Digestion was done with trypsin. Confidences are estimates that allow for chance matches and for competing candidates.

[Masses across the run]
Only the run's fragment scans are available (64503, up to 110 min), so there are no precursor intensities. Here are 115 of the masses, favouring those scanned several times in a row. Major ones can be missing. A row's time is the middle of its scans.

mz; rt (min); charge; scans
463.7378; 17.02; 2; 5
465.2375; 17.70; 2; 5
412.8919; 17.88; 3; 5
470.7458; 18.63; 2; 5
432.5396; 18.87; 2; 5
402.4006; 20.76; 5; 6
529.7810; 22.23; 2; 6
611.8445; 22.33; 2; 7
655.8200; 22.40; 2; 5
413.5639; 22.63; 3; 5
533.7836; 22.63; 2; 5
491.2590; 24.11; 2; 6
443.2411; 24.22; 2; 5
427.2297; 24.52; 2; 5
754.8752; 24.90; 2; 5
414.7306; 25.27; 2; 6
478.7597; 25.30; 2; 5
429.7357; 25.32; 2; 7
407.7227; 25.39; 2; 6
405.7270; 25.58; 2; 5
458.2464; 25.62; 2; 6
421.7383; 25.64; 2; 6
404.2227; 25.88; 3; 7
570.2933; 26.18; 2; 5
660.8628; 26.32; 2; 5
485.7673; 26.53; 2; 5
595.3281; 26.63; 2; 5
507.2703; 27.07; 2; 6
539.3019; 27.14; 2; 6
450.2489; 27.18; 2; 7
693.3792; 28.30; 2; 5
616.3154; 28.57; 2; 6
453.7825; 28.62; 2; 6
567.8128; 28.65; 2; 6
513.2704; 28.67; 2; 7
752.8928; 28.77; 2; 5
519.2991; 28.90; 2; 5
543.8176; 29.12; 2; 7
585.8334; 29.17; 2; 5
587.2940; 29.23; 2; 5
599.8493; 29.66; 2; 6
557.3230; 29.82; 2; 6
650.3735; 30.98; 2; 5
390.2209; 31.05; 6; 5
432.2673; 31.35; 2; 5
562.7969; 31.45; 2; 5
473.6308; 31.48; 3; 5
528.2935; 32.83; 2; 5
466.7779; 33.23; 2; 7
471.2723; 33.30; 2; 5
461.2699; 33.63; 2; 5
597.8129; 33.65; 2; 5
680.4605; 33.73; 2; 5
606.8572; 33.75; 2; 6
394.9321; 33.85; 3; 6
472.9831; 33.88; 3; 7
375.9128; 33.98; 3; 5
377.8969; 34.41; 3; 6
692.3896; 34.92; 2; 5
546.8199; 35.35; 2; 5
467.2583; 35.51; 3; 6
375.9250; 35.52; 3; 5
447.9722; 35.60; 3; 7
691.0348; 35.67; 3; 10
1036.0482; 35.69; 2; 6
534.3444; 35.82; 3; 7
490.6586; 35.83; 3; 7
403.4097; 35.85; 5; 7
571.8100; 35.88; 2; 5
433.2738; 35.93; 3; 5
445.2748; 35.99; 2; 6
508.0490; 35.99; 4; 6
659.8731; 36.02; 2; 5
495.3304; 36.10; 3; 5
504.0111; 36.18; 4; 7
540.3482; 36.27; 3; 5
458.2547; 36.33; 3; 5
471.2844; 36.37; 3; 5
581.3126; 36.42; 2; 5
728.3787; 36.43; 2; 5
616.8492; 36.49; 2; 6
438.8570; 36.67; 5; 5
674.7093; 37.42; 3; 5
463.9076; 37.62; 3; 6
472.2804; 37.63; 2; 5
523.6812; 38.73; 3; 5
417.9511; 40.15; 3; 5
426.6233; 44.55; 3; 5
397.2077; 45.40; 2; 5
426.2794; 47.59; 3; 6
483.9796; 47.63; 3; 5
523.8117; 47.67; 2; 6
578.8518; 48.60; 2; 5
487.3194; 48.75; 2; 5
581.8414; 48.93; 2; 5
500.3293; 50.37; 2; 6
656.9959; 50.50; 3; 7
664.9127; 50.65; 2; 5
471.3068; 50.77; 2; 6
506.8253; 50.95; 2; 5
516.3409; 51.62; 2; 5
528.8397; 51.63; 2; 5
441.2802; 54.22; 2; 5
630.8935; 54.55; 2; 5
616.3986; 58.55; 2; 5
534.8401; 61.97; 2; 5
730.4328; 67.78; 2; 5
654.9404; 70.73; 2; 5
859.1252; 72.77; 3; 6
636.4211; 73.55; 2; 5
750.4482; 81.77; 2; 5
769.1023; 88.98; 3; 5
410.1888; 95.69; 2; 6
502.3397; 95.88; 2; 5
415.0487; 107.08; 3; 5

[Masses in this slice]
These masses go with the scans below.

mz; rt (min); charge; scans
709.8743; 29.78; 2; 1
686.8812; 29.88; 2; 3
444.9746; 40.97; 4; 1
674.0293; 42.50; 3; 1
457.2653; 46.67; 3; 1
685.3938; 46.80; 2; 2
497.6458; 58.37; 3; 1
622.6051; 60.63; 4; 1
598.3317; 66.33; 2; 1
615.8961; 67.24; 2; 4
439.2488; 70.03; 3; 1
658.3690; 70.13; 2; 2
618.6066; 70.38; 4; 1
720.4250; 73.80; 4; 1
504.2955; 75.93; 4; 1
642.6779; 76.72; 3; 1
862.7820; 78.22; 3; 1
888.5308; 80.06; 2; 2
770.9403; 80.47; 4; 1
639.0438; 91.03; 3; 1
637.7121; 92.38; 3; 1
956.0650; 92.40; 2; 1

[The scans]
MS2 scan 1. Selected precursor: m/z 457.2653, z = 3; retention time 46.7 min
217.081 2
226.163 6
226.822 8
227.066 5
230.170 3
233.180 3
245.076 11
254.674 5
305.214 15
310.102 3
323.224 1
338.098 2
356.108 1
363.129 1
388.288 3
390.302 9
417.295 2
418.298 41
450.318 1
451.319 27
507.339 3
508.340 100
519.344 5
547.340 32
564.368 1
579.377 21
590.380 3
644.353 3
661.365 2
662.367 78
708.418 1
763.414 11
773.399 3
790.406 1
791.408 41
Fragment matches: y2 = 508.340; b3 = 662.367; b4 = 791.408; b1 = 418.298; b2 = 547.340; y1 = 451.319; y3 = 579.377; whole tag = 305.214; ED internal = 245.076; a4 = 763.414; a1 = 390.302; y1++ = 226.163; a2 = 519.344; y2++ = 254.674; ED-H2O internal = 227.066; b3-H2O = 644.353; b4-H2O = 773.399; ED-CO internal = 217.081; y4 = 708.418
Sequence: [TMTpro]-LEDEAGK[TMTpro]
Confidence: 99%
Not ruled out: n/a

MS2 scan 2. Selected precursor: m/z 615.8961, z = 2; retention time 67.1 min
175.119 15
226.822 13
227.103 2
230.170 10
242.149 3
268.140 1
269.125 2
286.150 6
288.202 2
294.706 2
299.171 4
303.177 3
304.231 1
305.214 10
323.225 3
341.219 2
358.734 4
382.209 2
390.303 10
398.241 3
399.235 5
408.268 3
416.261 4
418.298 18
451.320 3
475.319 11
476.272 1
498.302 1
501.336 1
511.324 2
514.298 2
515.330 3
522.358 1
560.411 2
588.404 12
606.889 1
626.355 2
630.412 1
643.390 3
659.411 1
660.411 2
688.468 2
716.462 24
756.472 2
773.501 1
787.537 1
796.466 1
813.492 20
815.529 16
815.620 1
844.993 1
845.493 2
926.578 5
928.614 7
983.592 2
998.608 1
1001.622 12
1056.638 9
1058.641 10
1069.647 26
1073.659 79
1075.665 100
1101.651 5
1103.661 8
Fragment matches: b4 = 716.462; y7 = 813.492; b1 = 418.298; b5 = 815.529; y1 = 175.119; b3 = 588.404; b2 = 475.319; a1 = 390.303; whole tag = 305.214; b6 = 928.614; y2-NH3 = 286.150; y3-NH3 = 399.235; y3 = 416.261; GIQ internal = 299.171; y2 = 303.177; y5 = 643.390; GIQV internal = 398.241; y4 = 515.330; a3 = 560.411; y6 = 756.472; IQV internal = 341.219; y5-NH3 = 626.355; a4 = 688.468; a5 = 787.537; y4-NH3 = 498.302; y7-NH3 = 796.466; precursor-H2O++ = 606.889
Sequence: [TMTpro]-IGIQVLQR
Confidence: 99%
Not ruled out: n/a

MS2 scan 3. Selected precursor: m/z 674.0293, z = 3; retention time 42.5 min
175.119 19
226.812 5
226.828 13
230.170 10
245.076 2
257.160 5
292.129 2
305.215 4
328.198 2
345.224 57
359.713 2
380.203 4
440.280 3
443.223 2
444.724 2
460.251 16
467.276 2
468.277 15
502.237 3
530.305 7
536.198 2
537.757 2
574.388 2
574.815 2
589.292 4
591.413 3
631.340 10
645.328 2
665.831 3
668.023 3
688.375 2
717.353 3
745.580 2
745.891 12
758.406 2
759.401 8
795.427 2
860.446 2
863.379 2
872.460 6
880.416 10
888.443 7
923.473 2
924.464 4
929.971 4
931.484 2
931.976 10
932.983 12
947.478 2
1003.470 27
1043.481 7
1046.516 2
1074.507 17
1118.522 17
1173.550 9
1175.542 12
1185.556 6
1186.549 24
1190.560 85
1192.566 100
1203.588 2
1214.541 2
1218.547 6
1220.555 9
Fragment matches: y12-NH3 = 1186.549; y1 = 175.119; b11++ = 745.891; y5 = 530.305; y9 = 872.460; whole tag = 305.215; precursor-H2O+++ = 668.023; b15++ = 923.473; y7 = 758.406; y12 = 1203.588; b7++ = 574.815; b12++ = 795.427; b10++ = 688.375; y6 = 645.328; b3++ = 359.713
Sequence: [TMTpro]-RQEVTTEGGLDVAGQR
Confidence: 90%
Not ruled out: n/a
Apparently also in the isolation window: [TMTpro]-YYQEDAVR (2+), giving y3 = 345.224; y4 = 460.251; y5 = 589.292; b2 = 631.340; y6 = 717.353; b3 = 759.401; y7 = 880.416; b4 = 888.443; b5 = 1003.470; b6 = 1074.507

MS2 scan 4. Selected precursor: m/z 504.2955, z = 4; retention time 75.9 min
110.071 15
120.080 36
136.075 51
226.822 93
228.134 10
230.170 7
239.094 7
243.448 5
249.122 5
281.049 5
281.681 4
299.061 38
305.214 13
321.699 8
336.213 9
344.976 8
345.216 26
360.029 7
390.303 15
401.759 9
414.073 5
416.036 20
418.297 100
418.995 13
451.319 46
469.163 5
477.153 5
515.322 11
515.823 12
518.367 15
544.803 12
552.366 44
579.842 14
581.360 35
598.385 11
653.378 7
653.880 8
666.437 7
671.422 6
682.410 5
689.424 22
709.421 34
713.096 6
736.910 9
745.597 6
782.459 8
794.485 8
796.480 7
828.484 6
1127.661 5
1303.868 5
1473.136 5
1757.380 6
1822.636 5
Fragment matches: b1 = 418.297; imm Y = 136.075; y1 = 451.319; y2 = 552.366; imm F = 120.080; b2 = 581.360; b3 = 709.421; y3++ = 345.216; y3 = 689.424; a1 = 390.303; imm H = 110.071; y8++ = 579.842; whole tag = 305.214; y7++ 13C = 515.823; y7++ = 515.322; GGL internal = 228.134; y4++ = 401.759; y3-H2O++ = 336.213; y9++ 13C = 653.880; y9++ = 653.378; y3-H2O = 671.422
Sequence: [TMTpro]-IYQFEGGLLHTK[TMTpro]
Confidence: 99%
Not ruled out: n/a

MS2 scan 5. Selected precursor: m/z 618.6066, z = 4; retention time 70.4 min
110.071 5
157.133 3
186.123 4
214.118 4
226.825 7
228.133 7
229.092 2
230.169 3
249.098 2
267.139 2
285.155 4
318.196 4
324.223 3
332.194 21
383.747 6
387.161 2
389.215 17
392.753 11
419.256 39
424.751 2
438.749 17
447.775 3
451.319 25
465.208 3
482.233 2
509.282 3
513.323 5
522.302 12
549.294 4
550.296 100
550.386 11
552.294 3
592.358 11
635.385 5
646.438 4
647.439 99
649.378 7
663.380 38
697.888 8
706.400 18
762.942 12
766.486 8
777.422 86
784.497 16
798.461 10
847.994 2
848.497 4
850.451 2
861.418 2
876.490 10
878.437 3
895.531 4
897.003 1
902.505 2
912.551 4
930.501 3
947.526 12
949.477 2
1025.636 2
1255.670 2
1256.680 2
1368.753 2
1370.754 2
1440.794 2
Fragment matches: b2 = 550.296; y3 = 647.439; b4 = 777.422; b1 = 419.256; b3 = 663.380; y1 = 451.319; y10++ = 706.400; y4 = 784.497; a2 = 522.302; y11++ = 762.942; b6 = 947.526; y4++ = 392.753; y2 = 550.386; y8++ = 592.358; y12++ = 798.461; b5 = 876.490; y4-H2O = 766.486; y10-NH3++ = 697.888; y9++ = 649.378; IN internal = 228.133; y6++ = 513.323; a3 = 635.385; imm H = 110.071; NV-CO internal = 186.123; NV internal = 214.118; y5-NH3 = 895.531; a5 = 848.497; y5 = 912.551; NVA internal = 285.155; y3++ = 324.223; b6-NH3 = 930.501; NNGT internal = 387.161; NN internal = 229.092; y6 = 1025.636; y13++ = 847.994
Sequence: [TMTpro]-NMINVALNNGTLQHPVK[TMTpro]
Confidence: 99%
Not ruled out: n/a

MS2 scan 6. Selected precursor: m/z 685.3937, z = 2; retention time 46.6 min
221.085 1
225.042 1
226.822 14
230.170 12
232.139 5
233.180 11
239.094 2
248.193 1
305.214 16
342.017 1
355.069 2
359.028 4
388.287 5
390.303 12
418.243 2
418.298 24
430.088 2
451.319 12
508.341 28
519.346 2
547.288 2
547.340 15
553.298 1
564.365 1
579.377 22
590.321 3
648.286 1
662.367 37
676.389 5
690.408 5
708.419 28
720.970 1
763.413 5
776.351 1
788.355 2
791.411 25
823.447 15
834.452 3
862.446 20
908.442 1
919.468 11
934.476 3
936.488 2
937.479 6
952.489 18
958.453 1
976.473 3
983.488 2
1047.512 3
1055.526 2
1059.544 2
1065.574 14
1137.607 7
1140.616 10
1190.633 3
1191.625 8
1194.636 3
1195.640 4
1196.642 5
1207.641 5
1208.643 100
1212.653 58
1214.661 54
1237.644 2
The same neutral mass as scan 1, in a different charge state and at about the same time. Shared peaks include scan 1's b1, b2, b3, b4, y1, y2, y3 and y4.
Fragment matches: b3 = 662.367; y2 = 508.341; y4 = 708.419; b4 = 791.411; b1 = 418.298; y3 = 579.377; b5 = 862.446; y6 = 952.489; whole tag = 305.214; y5 = 823.447; b2 = 547.340; y1 = 451.319; a1 = 390.303; b6 = 919.468; precursor-H2O++ = 676.389; a4 = 763.413; y4-H2O = 690.408; y6-H2O = 934.476; a5 = 834.452; a2 = 519.346
Sequence: [TMTpro]-LEDEAGK[TMTpro]
Confidence: 99%
Not ruled out: n/a

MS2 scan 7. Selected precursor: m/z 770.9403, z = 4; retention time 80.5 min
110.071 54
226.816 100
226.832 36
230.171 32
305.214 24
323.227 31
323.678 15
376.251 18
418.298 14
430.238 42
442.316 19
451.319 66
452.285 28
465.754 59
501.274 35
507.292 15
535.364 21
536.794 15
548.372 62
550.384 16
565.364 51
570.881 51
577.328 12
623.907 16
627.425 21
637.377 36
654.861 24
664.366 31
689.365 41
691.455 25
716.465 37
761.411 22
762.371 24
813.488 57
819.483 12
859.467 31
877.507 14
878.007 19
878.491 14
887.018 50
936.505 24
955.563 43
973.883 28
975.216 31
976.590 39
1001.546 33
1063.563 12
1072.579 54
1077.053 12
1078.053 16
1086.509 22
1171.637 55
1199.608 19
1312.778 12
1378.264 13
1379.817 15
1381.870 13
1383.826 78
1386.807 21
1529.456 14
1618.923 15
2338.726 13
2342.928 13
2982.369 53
Fragment matches: y1 = 451.319; y9++ = 813.488; b10 = 1171.637; b9 = 1072.579; imm H = 110.071; y5++ = 570.881; y10++ = 887.018; y11++ = 955.563; y11+++ = 637.377; b8 = 1001.546; b6 = 859.467; y7++ = 691.455; whole tag = 305.214; b11++ = 654.861; y4++ = 535.364; y6++ = 627.425; y10-H2O++ = 878.007; y2++ = 442.316; b1 = 376.251; b2 = 507.292
Sequence: [TMTpro]-AMIE[Dehydrated]AGAAAVHFEDQLASVK[TMTpro]K[TMTpro]
Confidence: 85%
Not ruled out: n/a

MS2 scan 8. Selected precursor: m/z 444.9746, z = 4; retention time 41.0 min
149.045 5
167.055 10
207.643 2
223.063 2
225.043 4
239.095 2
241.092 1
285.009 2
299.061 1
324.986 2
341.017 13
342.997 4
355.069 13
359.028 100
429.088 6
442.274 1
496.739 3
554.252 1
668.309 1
Fragment matches: y8++ = 496.739; y9++ = 554.252; b1 = 442.274; y11++ = 668.309
Sequence: [TMTpro]-HEVDFPRDNGMR
Confidence: 90%
Not ruled out: n/a

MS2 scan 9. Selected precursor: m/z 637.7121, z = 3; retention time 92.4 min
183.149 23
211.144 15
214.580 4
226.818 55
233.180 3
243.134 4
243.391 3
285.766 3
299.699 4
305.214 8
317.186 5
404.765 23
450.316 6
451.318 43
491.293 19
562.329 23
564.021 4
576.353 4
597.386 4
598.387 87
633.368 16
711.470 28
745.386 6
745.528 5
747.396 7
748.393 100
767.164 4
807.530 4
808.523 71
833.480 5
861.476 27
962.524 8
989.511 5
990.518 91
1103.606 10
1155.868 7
Fragment matches: b4 = 748.393; b6 = 990.518; y2 = 598.387; y4 = 808.523; y1 = 451.318; y3 = 711.470; b5 = 861.476; y4++ = 404.765; b2 = 562.329; IP-CO internal = 183.149; b1 = 491.293; b3 = 633.368; IP internal = 211.144; b7 = 1103.606; whole tag = 305.214; a6 = 962.524; a5 = 833.480; y2++ = 299.699; LE internal = 243.134
Sequence: [TMTpro]-WAADLEIPLFK[TMTpro]
Confidence: 99%
Not ruled out: n/a

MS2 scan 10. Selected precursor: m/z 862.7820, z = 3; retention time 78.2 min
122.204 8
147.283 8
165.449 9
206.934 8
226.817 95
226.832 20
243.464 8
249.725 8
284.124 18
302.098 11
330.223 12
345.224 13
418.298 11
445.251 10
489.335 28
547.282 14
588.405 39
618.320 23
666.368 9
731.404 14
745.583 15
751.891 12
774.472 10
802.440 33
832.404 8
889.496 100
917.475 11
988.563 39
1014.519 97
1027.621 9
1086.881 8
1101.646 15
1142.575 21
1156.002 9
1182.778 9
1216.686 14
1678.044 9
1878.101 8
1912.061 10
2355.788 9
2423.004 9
Fragment matches: b6 = 889.496; y10 = 1014.519; b3 = 588.405; b7 = 988.563; y8 = 802.440; b2 = 489.335; y6 = 618.320; y12 = 1142.575; APD internal = 284.124; b8 = 1101.646; y5 = 547.282; y7 = 731.404; y3 = 345.224; ADD internal = 302.098; y9 = 917.475; b1 = 418.298; b5 = 774.472
Sequence: [TMTpro]-LAVADDVIDNNGAPDAIASDVAR
Confidence: 99%
Not ruled out: n/a

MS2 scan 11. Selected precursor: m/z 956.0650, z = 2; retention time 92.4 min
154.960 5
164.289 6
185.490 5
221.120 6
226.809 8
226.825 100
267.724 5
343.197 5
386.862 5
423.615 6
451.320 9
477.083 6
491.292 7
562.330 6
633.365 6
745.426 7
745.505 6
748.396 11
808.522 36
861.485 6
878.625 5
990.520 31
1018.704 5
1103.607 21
Same neutral mass as scan 9, in a different charge state and at about the same time. Shared peaks include scan 9's b2, b3, b4, b5, b6, b7, y1 and y4.
Fragment matches: y4 = 808.522; b6 = 990.520; b7 = 1103.607; b4 = 748.396; y1 = 451.320; b1 = 491.292; b3 = 633.365; b2 = 562.330; b5 = 861.485
Sequence: [TMTpro]-WAADLEIPLFK[TMTpro]
Confidence: 99%
Not ruled out: n/a

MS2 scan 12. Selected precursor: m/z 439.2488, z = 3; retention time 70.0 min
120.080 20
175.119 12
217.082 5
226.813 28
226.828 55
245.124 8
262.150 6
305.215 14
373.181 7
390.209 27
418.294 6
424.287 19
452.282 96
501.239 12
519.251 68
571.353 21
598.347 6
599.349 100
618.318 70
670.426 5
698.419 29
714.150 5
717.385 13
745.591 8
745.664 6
Fragment matches: b2 = 599.349; b1 = 452.282; y5 = 618.318; y4 = 519.251; b3 = 698.419; y3 = 390.209; a2 = 571.353; imm F = 120.080; a1 = 424.287; whole tag = 305.215; y6 = 717.385; y1 = 175.119; y4-H2O = 501.239; y2-NH3 = 245.124; y3-NH3 = 373.181; y2 = 262.150; a3 = 670.426
Sequence: [TMTpro]-FFVVEQSR
Confidence: 99%
Not ruled out: n/a

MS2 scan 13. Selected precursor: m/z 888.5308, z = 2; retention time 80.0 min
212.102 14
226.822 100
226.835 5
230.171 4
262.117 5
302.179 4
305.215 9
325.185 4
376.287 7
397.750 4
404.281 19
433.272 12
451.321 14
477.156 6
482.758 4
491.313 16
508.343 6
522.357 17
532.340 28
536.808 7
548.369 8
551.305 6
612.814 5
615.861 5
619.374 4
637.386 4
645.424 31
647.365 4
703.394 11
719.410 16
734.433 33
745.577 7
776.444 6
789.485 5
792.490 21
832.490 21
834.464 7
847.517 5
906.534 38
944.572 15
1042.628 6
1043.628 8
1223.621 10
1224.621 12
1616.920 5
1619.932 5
Fragment matches: y4 = 734.433; b5 = 832.490; b1 = 404.281; y2 = 522.357; b2 = 491.313; b4 = 719.410; y6 = 944.572; y1 = 451.321; whole tag = 305.215; a1 = 376.287; b7 = 1042.628; y5 = 847.517; y3-H2O = 619.374; y3 = 637.386
Sequence: [TMTpro]-VSPMLPIPDAK[TMTpro]
Confidence: 90%
Not ruled out: [TMTpro]-VSPMLPLPDAK[TMTpro] (5%)

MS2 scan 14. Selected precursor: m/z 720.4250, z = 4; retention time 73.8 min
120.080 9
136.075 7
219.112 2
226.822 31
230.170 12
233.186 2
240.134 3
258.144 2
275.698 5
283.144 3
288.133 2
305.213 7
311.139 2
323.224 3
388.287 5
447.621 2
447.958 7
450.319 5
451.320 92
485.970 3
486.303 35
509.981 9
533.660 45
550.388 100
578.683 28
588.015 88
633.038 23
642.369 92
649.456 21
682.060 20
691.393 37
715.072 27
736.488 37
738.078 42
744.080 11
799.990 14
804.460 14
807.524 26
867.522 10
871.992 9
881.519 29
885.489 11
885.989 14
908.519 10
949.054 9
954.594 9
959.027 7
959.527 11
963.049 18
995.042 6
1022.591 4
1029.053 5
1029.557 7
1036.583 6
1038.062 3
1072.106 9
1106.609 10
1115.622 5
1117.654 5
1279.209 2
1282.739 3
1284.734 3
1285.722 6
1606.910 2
Fragment matches: y2 = 550.388; b9+++ = 642.369; y1 = 451.320; b8+++ = 588.015; b7+++ = 533.660; b10+++ = 691.393; y4 = 736.488; b5+++ = 486.303; b8++ = 881.519; b11+++ = 715.072; y5 = 807.524; y3 = 649.456; b9++ = 963.049; b7++ = 799.990; b12+++ = 744.080; b12-H2O++ = 1106.609; b6+++ = 509.981; y6 = 954.594; b11++ = 1072.106; imm F = 120.080; whole tag = 305.213; b4+++ = 447.958; imm Y = 136.075; b10++ = 1036.583; y2++ = 275.698; b12++ = 1115.622; y7 = 1117.654; YF-CO internal = 283.144; ASV-H2O internal = 240.134; FA internal = 219.112; YF internal = 311.139; ASV internal = 258.144
Sequence: [TMTpro]-GK[TMTpro]K[TMTpro]DDAAYYFASVVK[TMTpro]
Confidence: 99%
Not ruled out: n/a

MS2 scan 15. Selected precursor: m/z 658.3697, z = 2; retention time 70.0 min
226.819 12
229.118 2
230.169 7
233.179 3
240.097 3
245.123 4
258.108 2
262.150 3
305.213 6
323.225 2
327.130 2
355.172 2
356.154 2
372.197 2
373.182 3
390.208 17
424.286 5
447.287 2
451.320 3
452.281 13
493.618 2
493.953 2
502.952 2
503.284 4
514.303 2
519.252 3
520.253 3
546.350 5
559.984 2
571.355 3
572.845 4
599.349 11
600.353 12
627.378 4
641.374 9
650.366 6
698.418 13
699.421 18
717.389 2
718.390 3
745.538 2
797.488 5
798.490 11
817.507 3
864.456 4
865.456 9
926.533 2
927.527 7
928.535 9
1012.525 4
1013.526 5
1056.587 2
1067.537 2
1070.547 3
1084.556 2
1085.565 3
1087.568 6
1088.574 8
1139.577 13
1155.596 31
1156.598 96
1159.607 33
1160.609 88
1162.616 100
The same neutral mass as scan 12, in a different charge state and at about the same time. Shared peaks include scan 12's b1, b2, b3, y2, y3, y4 and y6.
Fragment matches: y3 = 390.208; b1 = 452.281; b3 = 698.418; b2 = 599.349; whole tag = 305.213; b4 = 797.488; a1 = 424.286; y2-NH3 = 245.123; y7 = 864.456; y4 = 519.252; y3-NH3 = 373.182; y2 = 262.150; a2 = 571.355; y6 = 717.389; b5 = 926.533; y3-H2O = 372.197
Sequence: [TMTpro]-FFVVEQSR
Confidence: 90%
Not ruled out: n/a

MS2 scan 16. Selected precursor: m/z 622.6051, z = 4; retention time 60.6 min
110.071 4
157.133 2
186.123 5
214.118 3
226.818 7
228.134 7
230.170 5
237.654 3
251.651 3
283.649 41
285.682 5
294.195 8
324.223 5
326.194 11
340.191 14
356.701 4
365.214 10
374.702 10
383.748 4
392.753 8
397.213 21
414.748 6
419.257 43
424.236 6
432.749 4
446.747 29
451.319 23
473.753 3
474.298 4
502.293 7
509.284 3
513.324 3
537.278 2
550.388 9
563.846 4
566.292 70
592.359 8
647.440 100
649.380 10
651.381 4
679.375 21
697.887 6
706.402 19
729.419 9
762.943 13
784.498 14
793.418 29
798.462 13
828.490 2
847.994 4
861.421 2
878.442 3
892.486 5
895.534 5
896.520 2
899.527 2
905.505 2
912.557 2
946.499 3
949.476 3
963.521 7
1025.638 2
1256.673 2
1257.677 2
Compared with scan 5, the neutral mass is about 15.99 Da heavier. Recurring here: scan 5's y6, y6++, y8++, y9++, y10++, y11++, y12++ and y13++. Moved by the same mass: that scan's b2 to 566.292, b3 to 679.375, b4 to 793.418, b5 to 892.486, b6 to 963.521.
Fragment matches: y3 = 647.440; b2 = 566.292; b1 = 419.257; b4 = 793.418; y1 = 451.319; b3 = 679.375; y10++ = 706.402; y4 = 784.498; y11++ = 762.943; y12++ = 798.462; y9++ = 649.380; y2 = 550.388; b4-CH4SO = 729.419; y8++ = 592.359; y4++ = 392.753; b6 = 963.521; b2-CH4SO = 502.293; IN internal = 228.134; y10-NH3++ = 697.887; b5 = 892.486; NV-CO internal = 186.123; y5-NH3 = 895.534; y3++ = 324.223; imm H = 110.071; y7++ = 563.846; y13++ = 847.994; a3 = 651.381; NV internal = 214.118; y6++ = 513.324; b6-NH3 = 946.499; b6-CH4SO = 899.527; y5 = 912.557; b5-CH4SO = 828.490; y6 = 1025.638
Sequence: [TMTpro]-NM[Oxidation]INVALNNGTLQHPVK[TMTpro]
Confidence: 99%
Not ruled out: n/a

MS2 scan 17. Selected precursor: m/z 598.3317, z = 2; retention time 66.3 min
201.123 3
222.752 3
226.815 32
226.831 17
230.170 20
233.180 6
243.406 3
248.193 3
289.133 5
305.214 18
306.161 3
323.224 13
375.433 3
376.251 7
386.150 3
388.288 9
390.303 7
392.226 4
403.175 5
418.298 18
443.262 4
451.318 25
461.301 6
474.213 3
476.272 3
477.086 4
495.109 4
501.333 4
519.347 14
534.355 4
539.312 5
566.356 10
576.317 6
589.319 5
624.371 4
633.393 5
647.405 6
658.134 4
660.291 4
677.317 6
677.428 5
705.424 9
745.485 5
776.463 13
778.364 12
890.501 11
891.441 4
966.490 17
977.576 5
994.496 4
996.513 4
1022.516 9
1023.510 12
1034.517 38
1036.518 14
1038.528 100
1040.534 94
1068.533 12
Fragment matches: b1 = 418.298; whole tag = 305.214; b2 = 519.347; b4 = 776.463; y6 = 778.364; b5 = 890.501; b3 = 705.424; a1 = 390.303; y5 = 677.317; a3 = 677.428; y2-NH3 = 289.133; y3-NH3 = 403.175; precursor-H2O++ = 589.319; b2-H2O = 501.333; y5-NH3 = 660.291; y4-NH3 = 474.213; y2 = 306.161
Sequence: [TMTpro]-LTWANMR
Confidence: 99%
Not ruled out: n/a

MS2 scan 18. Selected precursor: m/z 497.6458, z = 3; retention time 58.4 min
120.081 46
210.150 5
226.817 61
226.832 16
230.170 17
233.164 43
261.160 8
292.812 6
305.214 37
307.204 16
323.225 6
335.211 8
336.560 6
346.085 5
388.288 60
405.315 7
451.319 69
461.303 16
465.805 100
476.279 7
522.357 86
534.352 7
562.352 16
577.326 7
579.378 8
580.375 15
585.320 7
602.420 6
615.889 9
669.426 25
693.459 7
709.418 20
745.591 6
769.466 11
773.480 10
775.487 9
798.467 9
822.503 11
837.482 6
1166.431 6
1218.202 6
Fragment matches: y2 = 522.357; y1 = 451.319; imm F = 120.081; a2 = 233.164; whole tag = 305.214; y3 = 669.426; FK[TMTpro]E internal = 709.418; b4 = 822.503; y4 = 798.467; y5++ = 615.889; b2 = 261.160; b3 = 693.459
Sequence: LFK[TMTpro]EFAK[TMTpro]
Confidence: 99%
Not ruled out: n/a

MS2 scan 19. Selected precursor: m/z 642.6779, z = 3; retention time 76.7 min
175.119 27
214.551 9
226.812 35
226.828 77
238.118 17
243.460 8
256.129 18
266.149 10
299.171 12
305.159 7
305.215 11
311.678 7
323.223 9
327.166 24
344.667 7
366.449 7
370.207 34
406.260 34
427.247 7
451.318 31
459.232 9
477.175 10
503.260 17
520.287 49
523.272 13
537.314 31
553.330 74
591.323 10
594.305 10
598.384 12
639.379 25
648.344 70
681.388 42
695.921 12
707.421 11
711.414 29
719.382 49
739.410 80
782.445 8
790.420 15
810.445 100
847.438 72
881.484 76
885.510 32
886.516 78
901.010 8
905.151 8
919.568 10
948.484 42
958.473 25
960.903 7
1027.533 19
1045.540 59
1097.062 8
Fragment matches: b4 = 810.445; b3 = 739.410; b5 = 881.484; b2 = 553.330; y9 = 847.438; y6 = 648.344; y11 = 1045.540; y7 = 719.382; y4 = 520.287; y10 = 948.484; b1 = 406.260; a3 = 711.414; y1 = 175.119; APTG internal = 327.166; y11-H2O = 1027.533; PTG internal = 256.129; PTG-H2O internal = 238.118; y4-NH3 = 503.260; y8 = 790.420; y11++ = 523.272; whole tag = 305.215; y5 = 591.323; y13++ = 594.305; a4 = 782.445; y2-NH3 = 305.159
Sequence: [TMTpro]-TFWAAPTGAAGAPTFR
Confidence: 99%
Not ruled out: n/a

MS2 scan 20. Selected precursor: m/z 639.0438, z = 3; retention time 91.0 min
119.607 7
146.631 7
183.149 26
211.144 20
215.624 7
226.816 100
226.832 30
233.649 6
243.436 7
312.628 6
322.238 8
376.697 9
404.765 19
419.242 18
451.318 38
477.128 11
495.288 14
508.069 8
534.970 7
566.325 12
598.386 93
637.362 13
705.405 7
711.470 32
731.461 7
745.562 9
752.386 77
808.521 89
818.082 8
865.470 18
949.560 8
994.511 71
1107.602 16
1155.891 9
Compared with scan 11, the neutral mass is about 3.99 Da heavier. Shared peaks include that scan's y1 and y4. Shifted by that mass: scan 11's b1 to 495.288, b2 to 566.325, b3 to 637.362, b4 to 752.386, b5 to 865.470.
Fragment matches: y2 = 598.386; y4 = 808.521; b4 = 752.386; b6 = 994.511; y1 = 451.318; y3 = 711.470; IP-CO internal = 183.149; IP internal = 211.144; y4++ = 404.765; b5 = 865.470; b7 = 1107.602; b1 = 495.288; b3 = 637.362; b2 = 566.325
Sequence: [TMTpro]-W[Trp->Kynurenin]AADLEIPLFK[TMTpro]
Confidence: 90%
Not ruled out: n/a

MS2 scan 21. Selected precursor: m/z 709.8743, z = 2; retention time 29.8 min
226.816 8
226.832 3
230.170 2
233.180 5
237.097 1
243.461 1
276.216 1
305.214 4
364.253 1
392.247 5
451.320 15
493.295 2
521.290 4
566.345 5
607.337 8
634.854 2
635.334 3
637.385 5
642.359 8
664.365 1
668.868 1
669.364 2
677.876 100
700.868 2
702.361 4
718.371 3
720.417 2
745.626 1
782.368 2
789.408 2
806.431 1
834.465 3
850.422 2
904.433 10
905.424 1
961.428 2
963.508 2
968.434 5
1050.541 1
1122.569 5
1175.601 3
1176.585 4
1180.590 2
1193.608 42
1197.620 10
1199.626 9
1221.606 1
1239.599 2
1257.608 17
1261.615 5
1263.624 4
Fragment matches: precursor-CH4SO++ = 677.876; y1 = 451.320; b6-CH4SO = 904.433; a3 = 607.337; y3 = 637.385; b6 = 968.434; b1 = 392.247; y2 = 566.345; b2 = 521.290; whole tag = 305.214; b3 = 635.334; y5-CH4SO = 834.465; b4-CH4SO = 718.371; precursor-H2O++ = 700.868; b4 = 782.368; a2 = 493.295; y6-CH4SO = 963.508; b5-CH4SO = 789.408; y4-CH4SO = 720.417; a1 = 364.253
Sequence: [TMTpro]-SENM[Oxidation]ADK[TMTpro]
Confidence: 99%
Not ruled out: n/a

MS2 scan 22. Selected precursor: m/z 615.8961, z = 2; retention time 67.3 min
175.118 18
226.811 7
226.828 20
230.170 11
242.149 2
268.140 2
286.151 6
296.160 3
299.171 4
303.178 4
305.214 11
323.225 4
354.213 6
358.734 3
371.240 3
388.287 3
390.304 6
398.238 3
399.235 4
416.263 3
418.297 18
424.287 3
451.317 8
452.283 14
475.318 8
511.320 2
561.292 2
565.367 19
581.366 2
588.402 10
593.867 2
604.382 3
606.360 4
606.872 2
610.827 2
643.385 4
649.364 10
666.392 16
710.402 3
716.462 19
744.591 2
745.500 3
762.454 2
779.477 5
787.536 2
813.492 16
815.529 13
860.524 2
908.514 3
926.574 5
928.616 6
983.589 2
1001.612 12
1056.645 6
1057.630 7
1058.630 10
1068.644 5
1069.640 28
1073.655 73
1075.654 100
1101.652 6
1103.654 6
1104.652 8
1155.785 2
The same precursor as scan 2 and at about the same time. Recurring here: scan 2's b4, b5, b6, y1, y2, y3, y5 and y7.
Fragment matches: b4 = 716.462; y1 = 175.118; b1 = 418.297; y7 = 813.492; b5 = 815.529; whole tag = 305.214; b3 = 588.402; b2 = 475.318; a1 = 390.304; b6 = 928.616; y2-NH3 = 286.151; y2 = 303.178; GIQ internal = 299.171; y5 = 643.385; y3-NH3 = 399.235; y3 = 416.263; GIQV internal = 398.238; a5 = 787.536
Sequence: [TMTpro]-IGIQVLQR
Confidence: 99%
Not ruled out: n/a
Apparently also in the isolation window: [TMTpro]-FLPPTPVR (2+), giving y3 = 371.240; b2 = 565.367; y6 = 666.392; y7 = 779.477; b7 = 1056.645

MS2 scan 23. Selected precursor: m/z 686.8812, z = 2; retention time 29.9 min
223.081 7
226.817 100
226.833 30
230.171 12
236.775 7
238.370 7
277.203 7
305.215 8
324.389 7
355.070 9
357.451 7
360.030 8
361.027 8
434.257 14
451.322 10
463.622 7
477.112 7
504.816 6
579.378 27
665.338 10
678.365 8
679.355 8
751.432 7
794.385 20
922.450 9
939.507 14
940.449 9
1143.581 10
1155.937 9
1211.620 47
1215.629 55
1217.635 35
Fragment matches: y2 = 579.378; b5 = 794.385; y6 = 939.507; b1 = 434.257; y1 = 451.322; b6 = 922.450; b4 = 679.355; precursor-NH3++ = 678.365; whole tag = 305.215; y4 = 751.432
Sequence: [TMTpro]-ESTGDQK[TMTpro]
Confidence: 98%
Not ruled out: n/a

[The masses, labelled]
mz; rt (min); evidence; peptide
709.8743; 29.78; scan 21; [TMTpro]-SENM[Oxidation]ADK[TMTpro]
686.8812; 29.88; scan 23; [TMTpro]-ESTGDQK[TMTpro]
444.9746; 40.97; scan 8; [TMTpro]-HEVDFPRDNGMR
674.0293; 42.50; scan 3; [TMTpro]-RQEVTTEGGLDVAGQR
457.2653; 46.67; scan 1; [TMTpro]-LEDEAGK[TMTpro]
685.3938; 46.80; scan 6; [TMTpro]-LEDEAGK[TMTpro]
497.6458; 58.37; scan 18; LFK[TMTpro]EFAK[TMTpro]
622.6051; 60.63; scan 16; [TMTpro]-NM[Oxidation]INVALNNGTLQHPVK[TMTpro]
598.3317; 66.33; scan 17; [TMTpro]-LTWANMR
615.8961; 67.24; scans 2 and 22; [TMTpro]-IGIQVLQR
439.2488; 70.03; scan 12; [TMTpro]-FFVVEQSR
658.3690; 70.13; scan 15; [TMTpro]-FFVVEQSR
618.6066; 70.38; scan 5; [TMTpro]-NMINVALNNGTLQHPVK[TMTpro]
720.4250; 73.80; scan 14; [TMTpro]-GK[TMTpro]K[TMTpro]DDAAYYFASVVK[TMTpro]
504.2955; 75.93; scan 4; [TMTpro]-IYQFEGGLLHTK[TMTpro]
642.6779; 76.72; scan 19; [TMTpro]-TFWAAPTGAAGAPTFR
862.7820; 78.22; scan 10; [TMTpro]-LAVADDVIDNNGAPDAIASDVAR
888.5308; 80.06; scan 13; [TMTpro]-VSPMLPIPDAK[TMTpro]
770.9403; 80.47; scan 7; [TMTpro]-AMIE[Dehydrated]AGAAAVHFEDQLASVK[TMTpro]K[TMTpro]
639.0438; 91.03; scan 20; [TMTpro]-W[Trp->Kynurenin]AADLEIPLFK[TMTpro]
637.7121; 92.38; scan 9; [TMTpro]-WAADLEIPLFK[TMTpro]
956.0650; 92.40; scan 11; [TMTpro]-WAADLEIPLFK[TMTpro]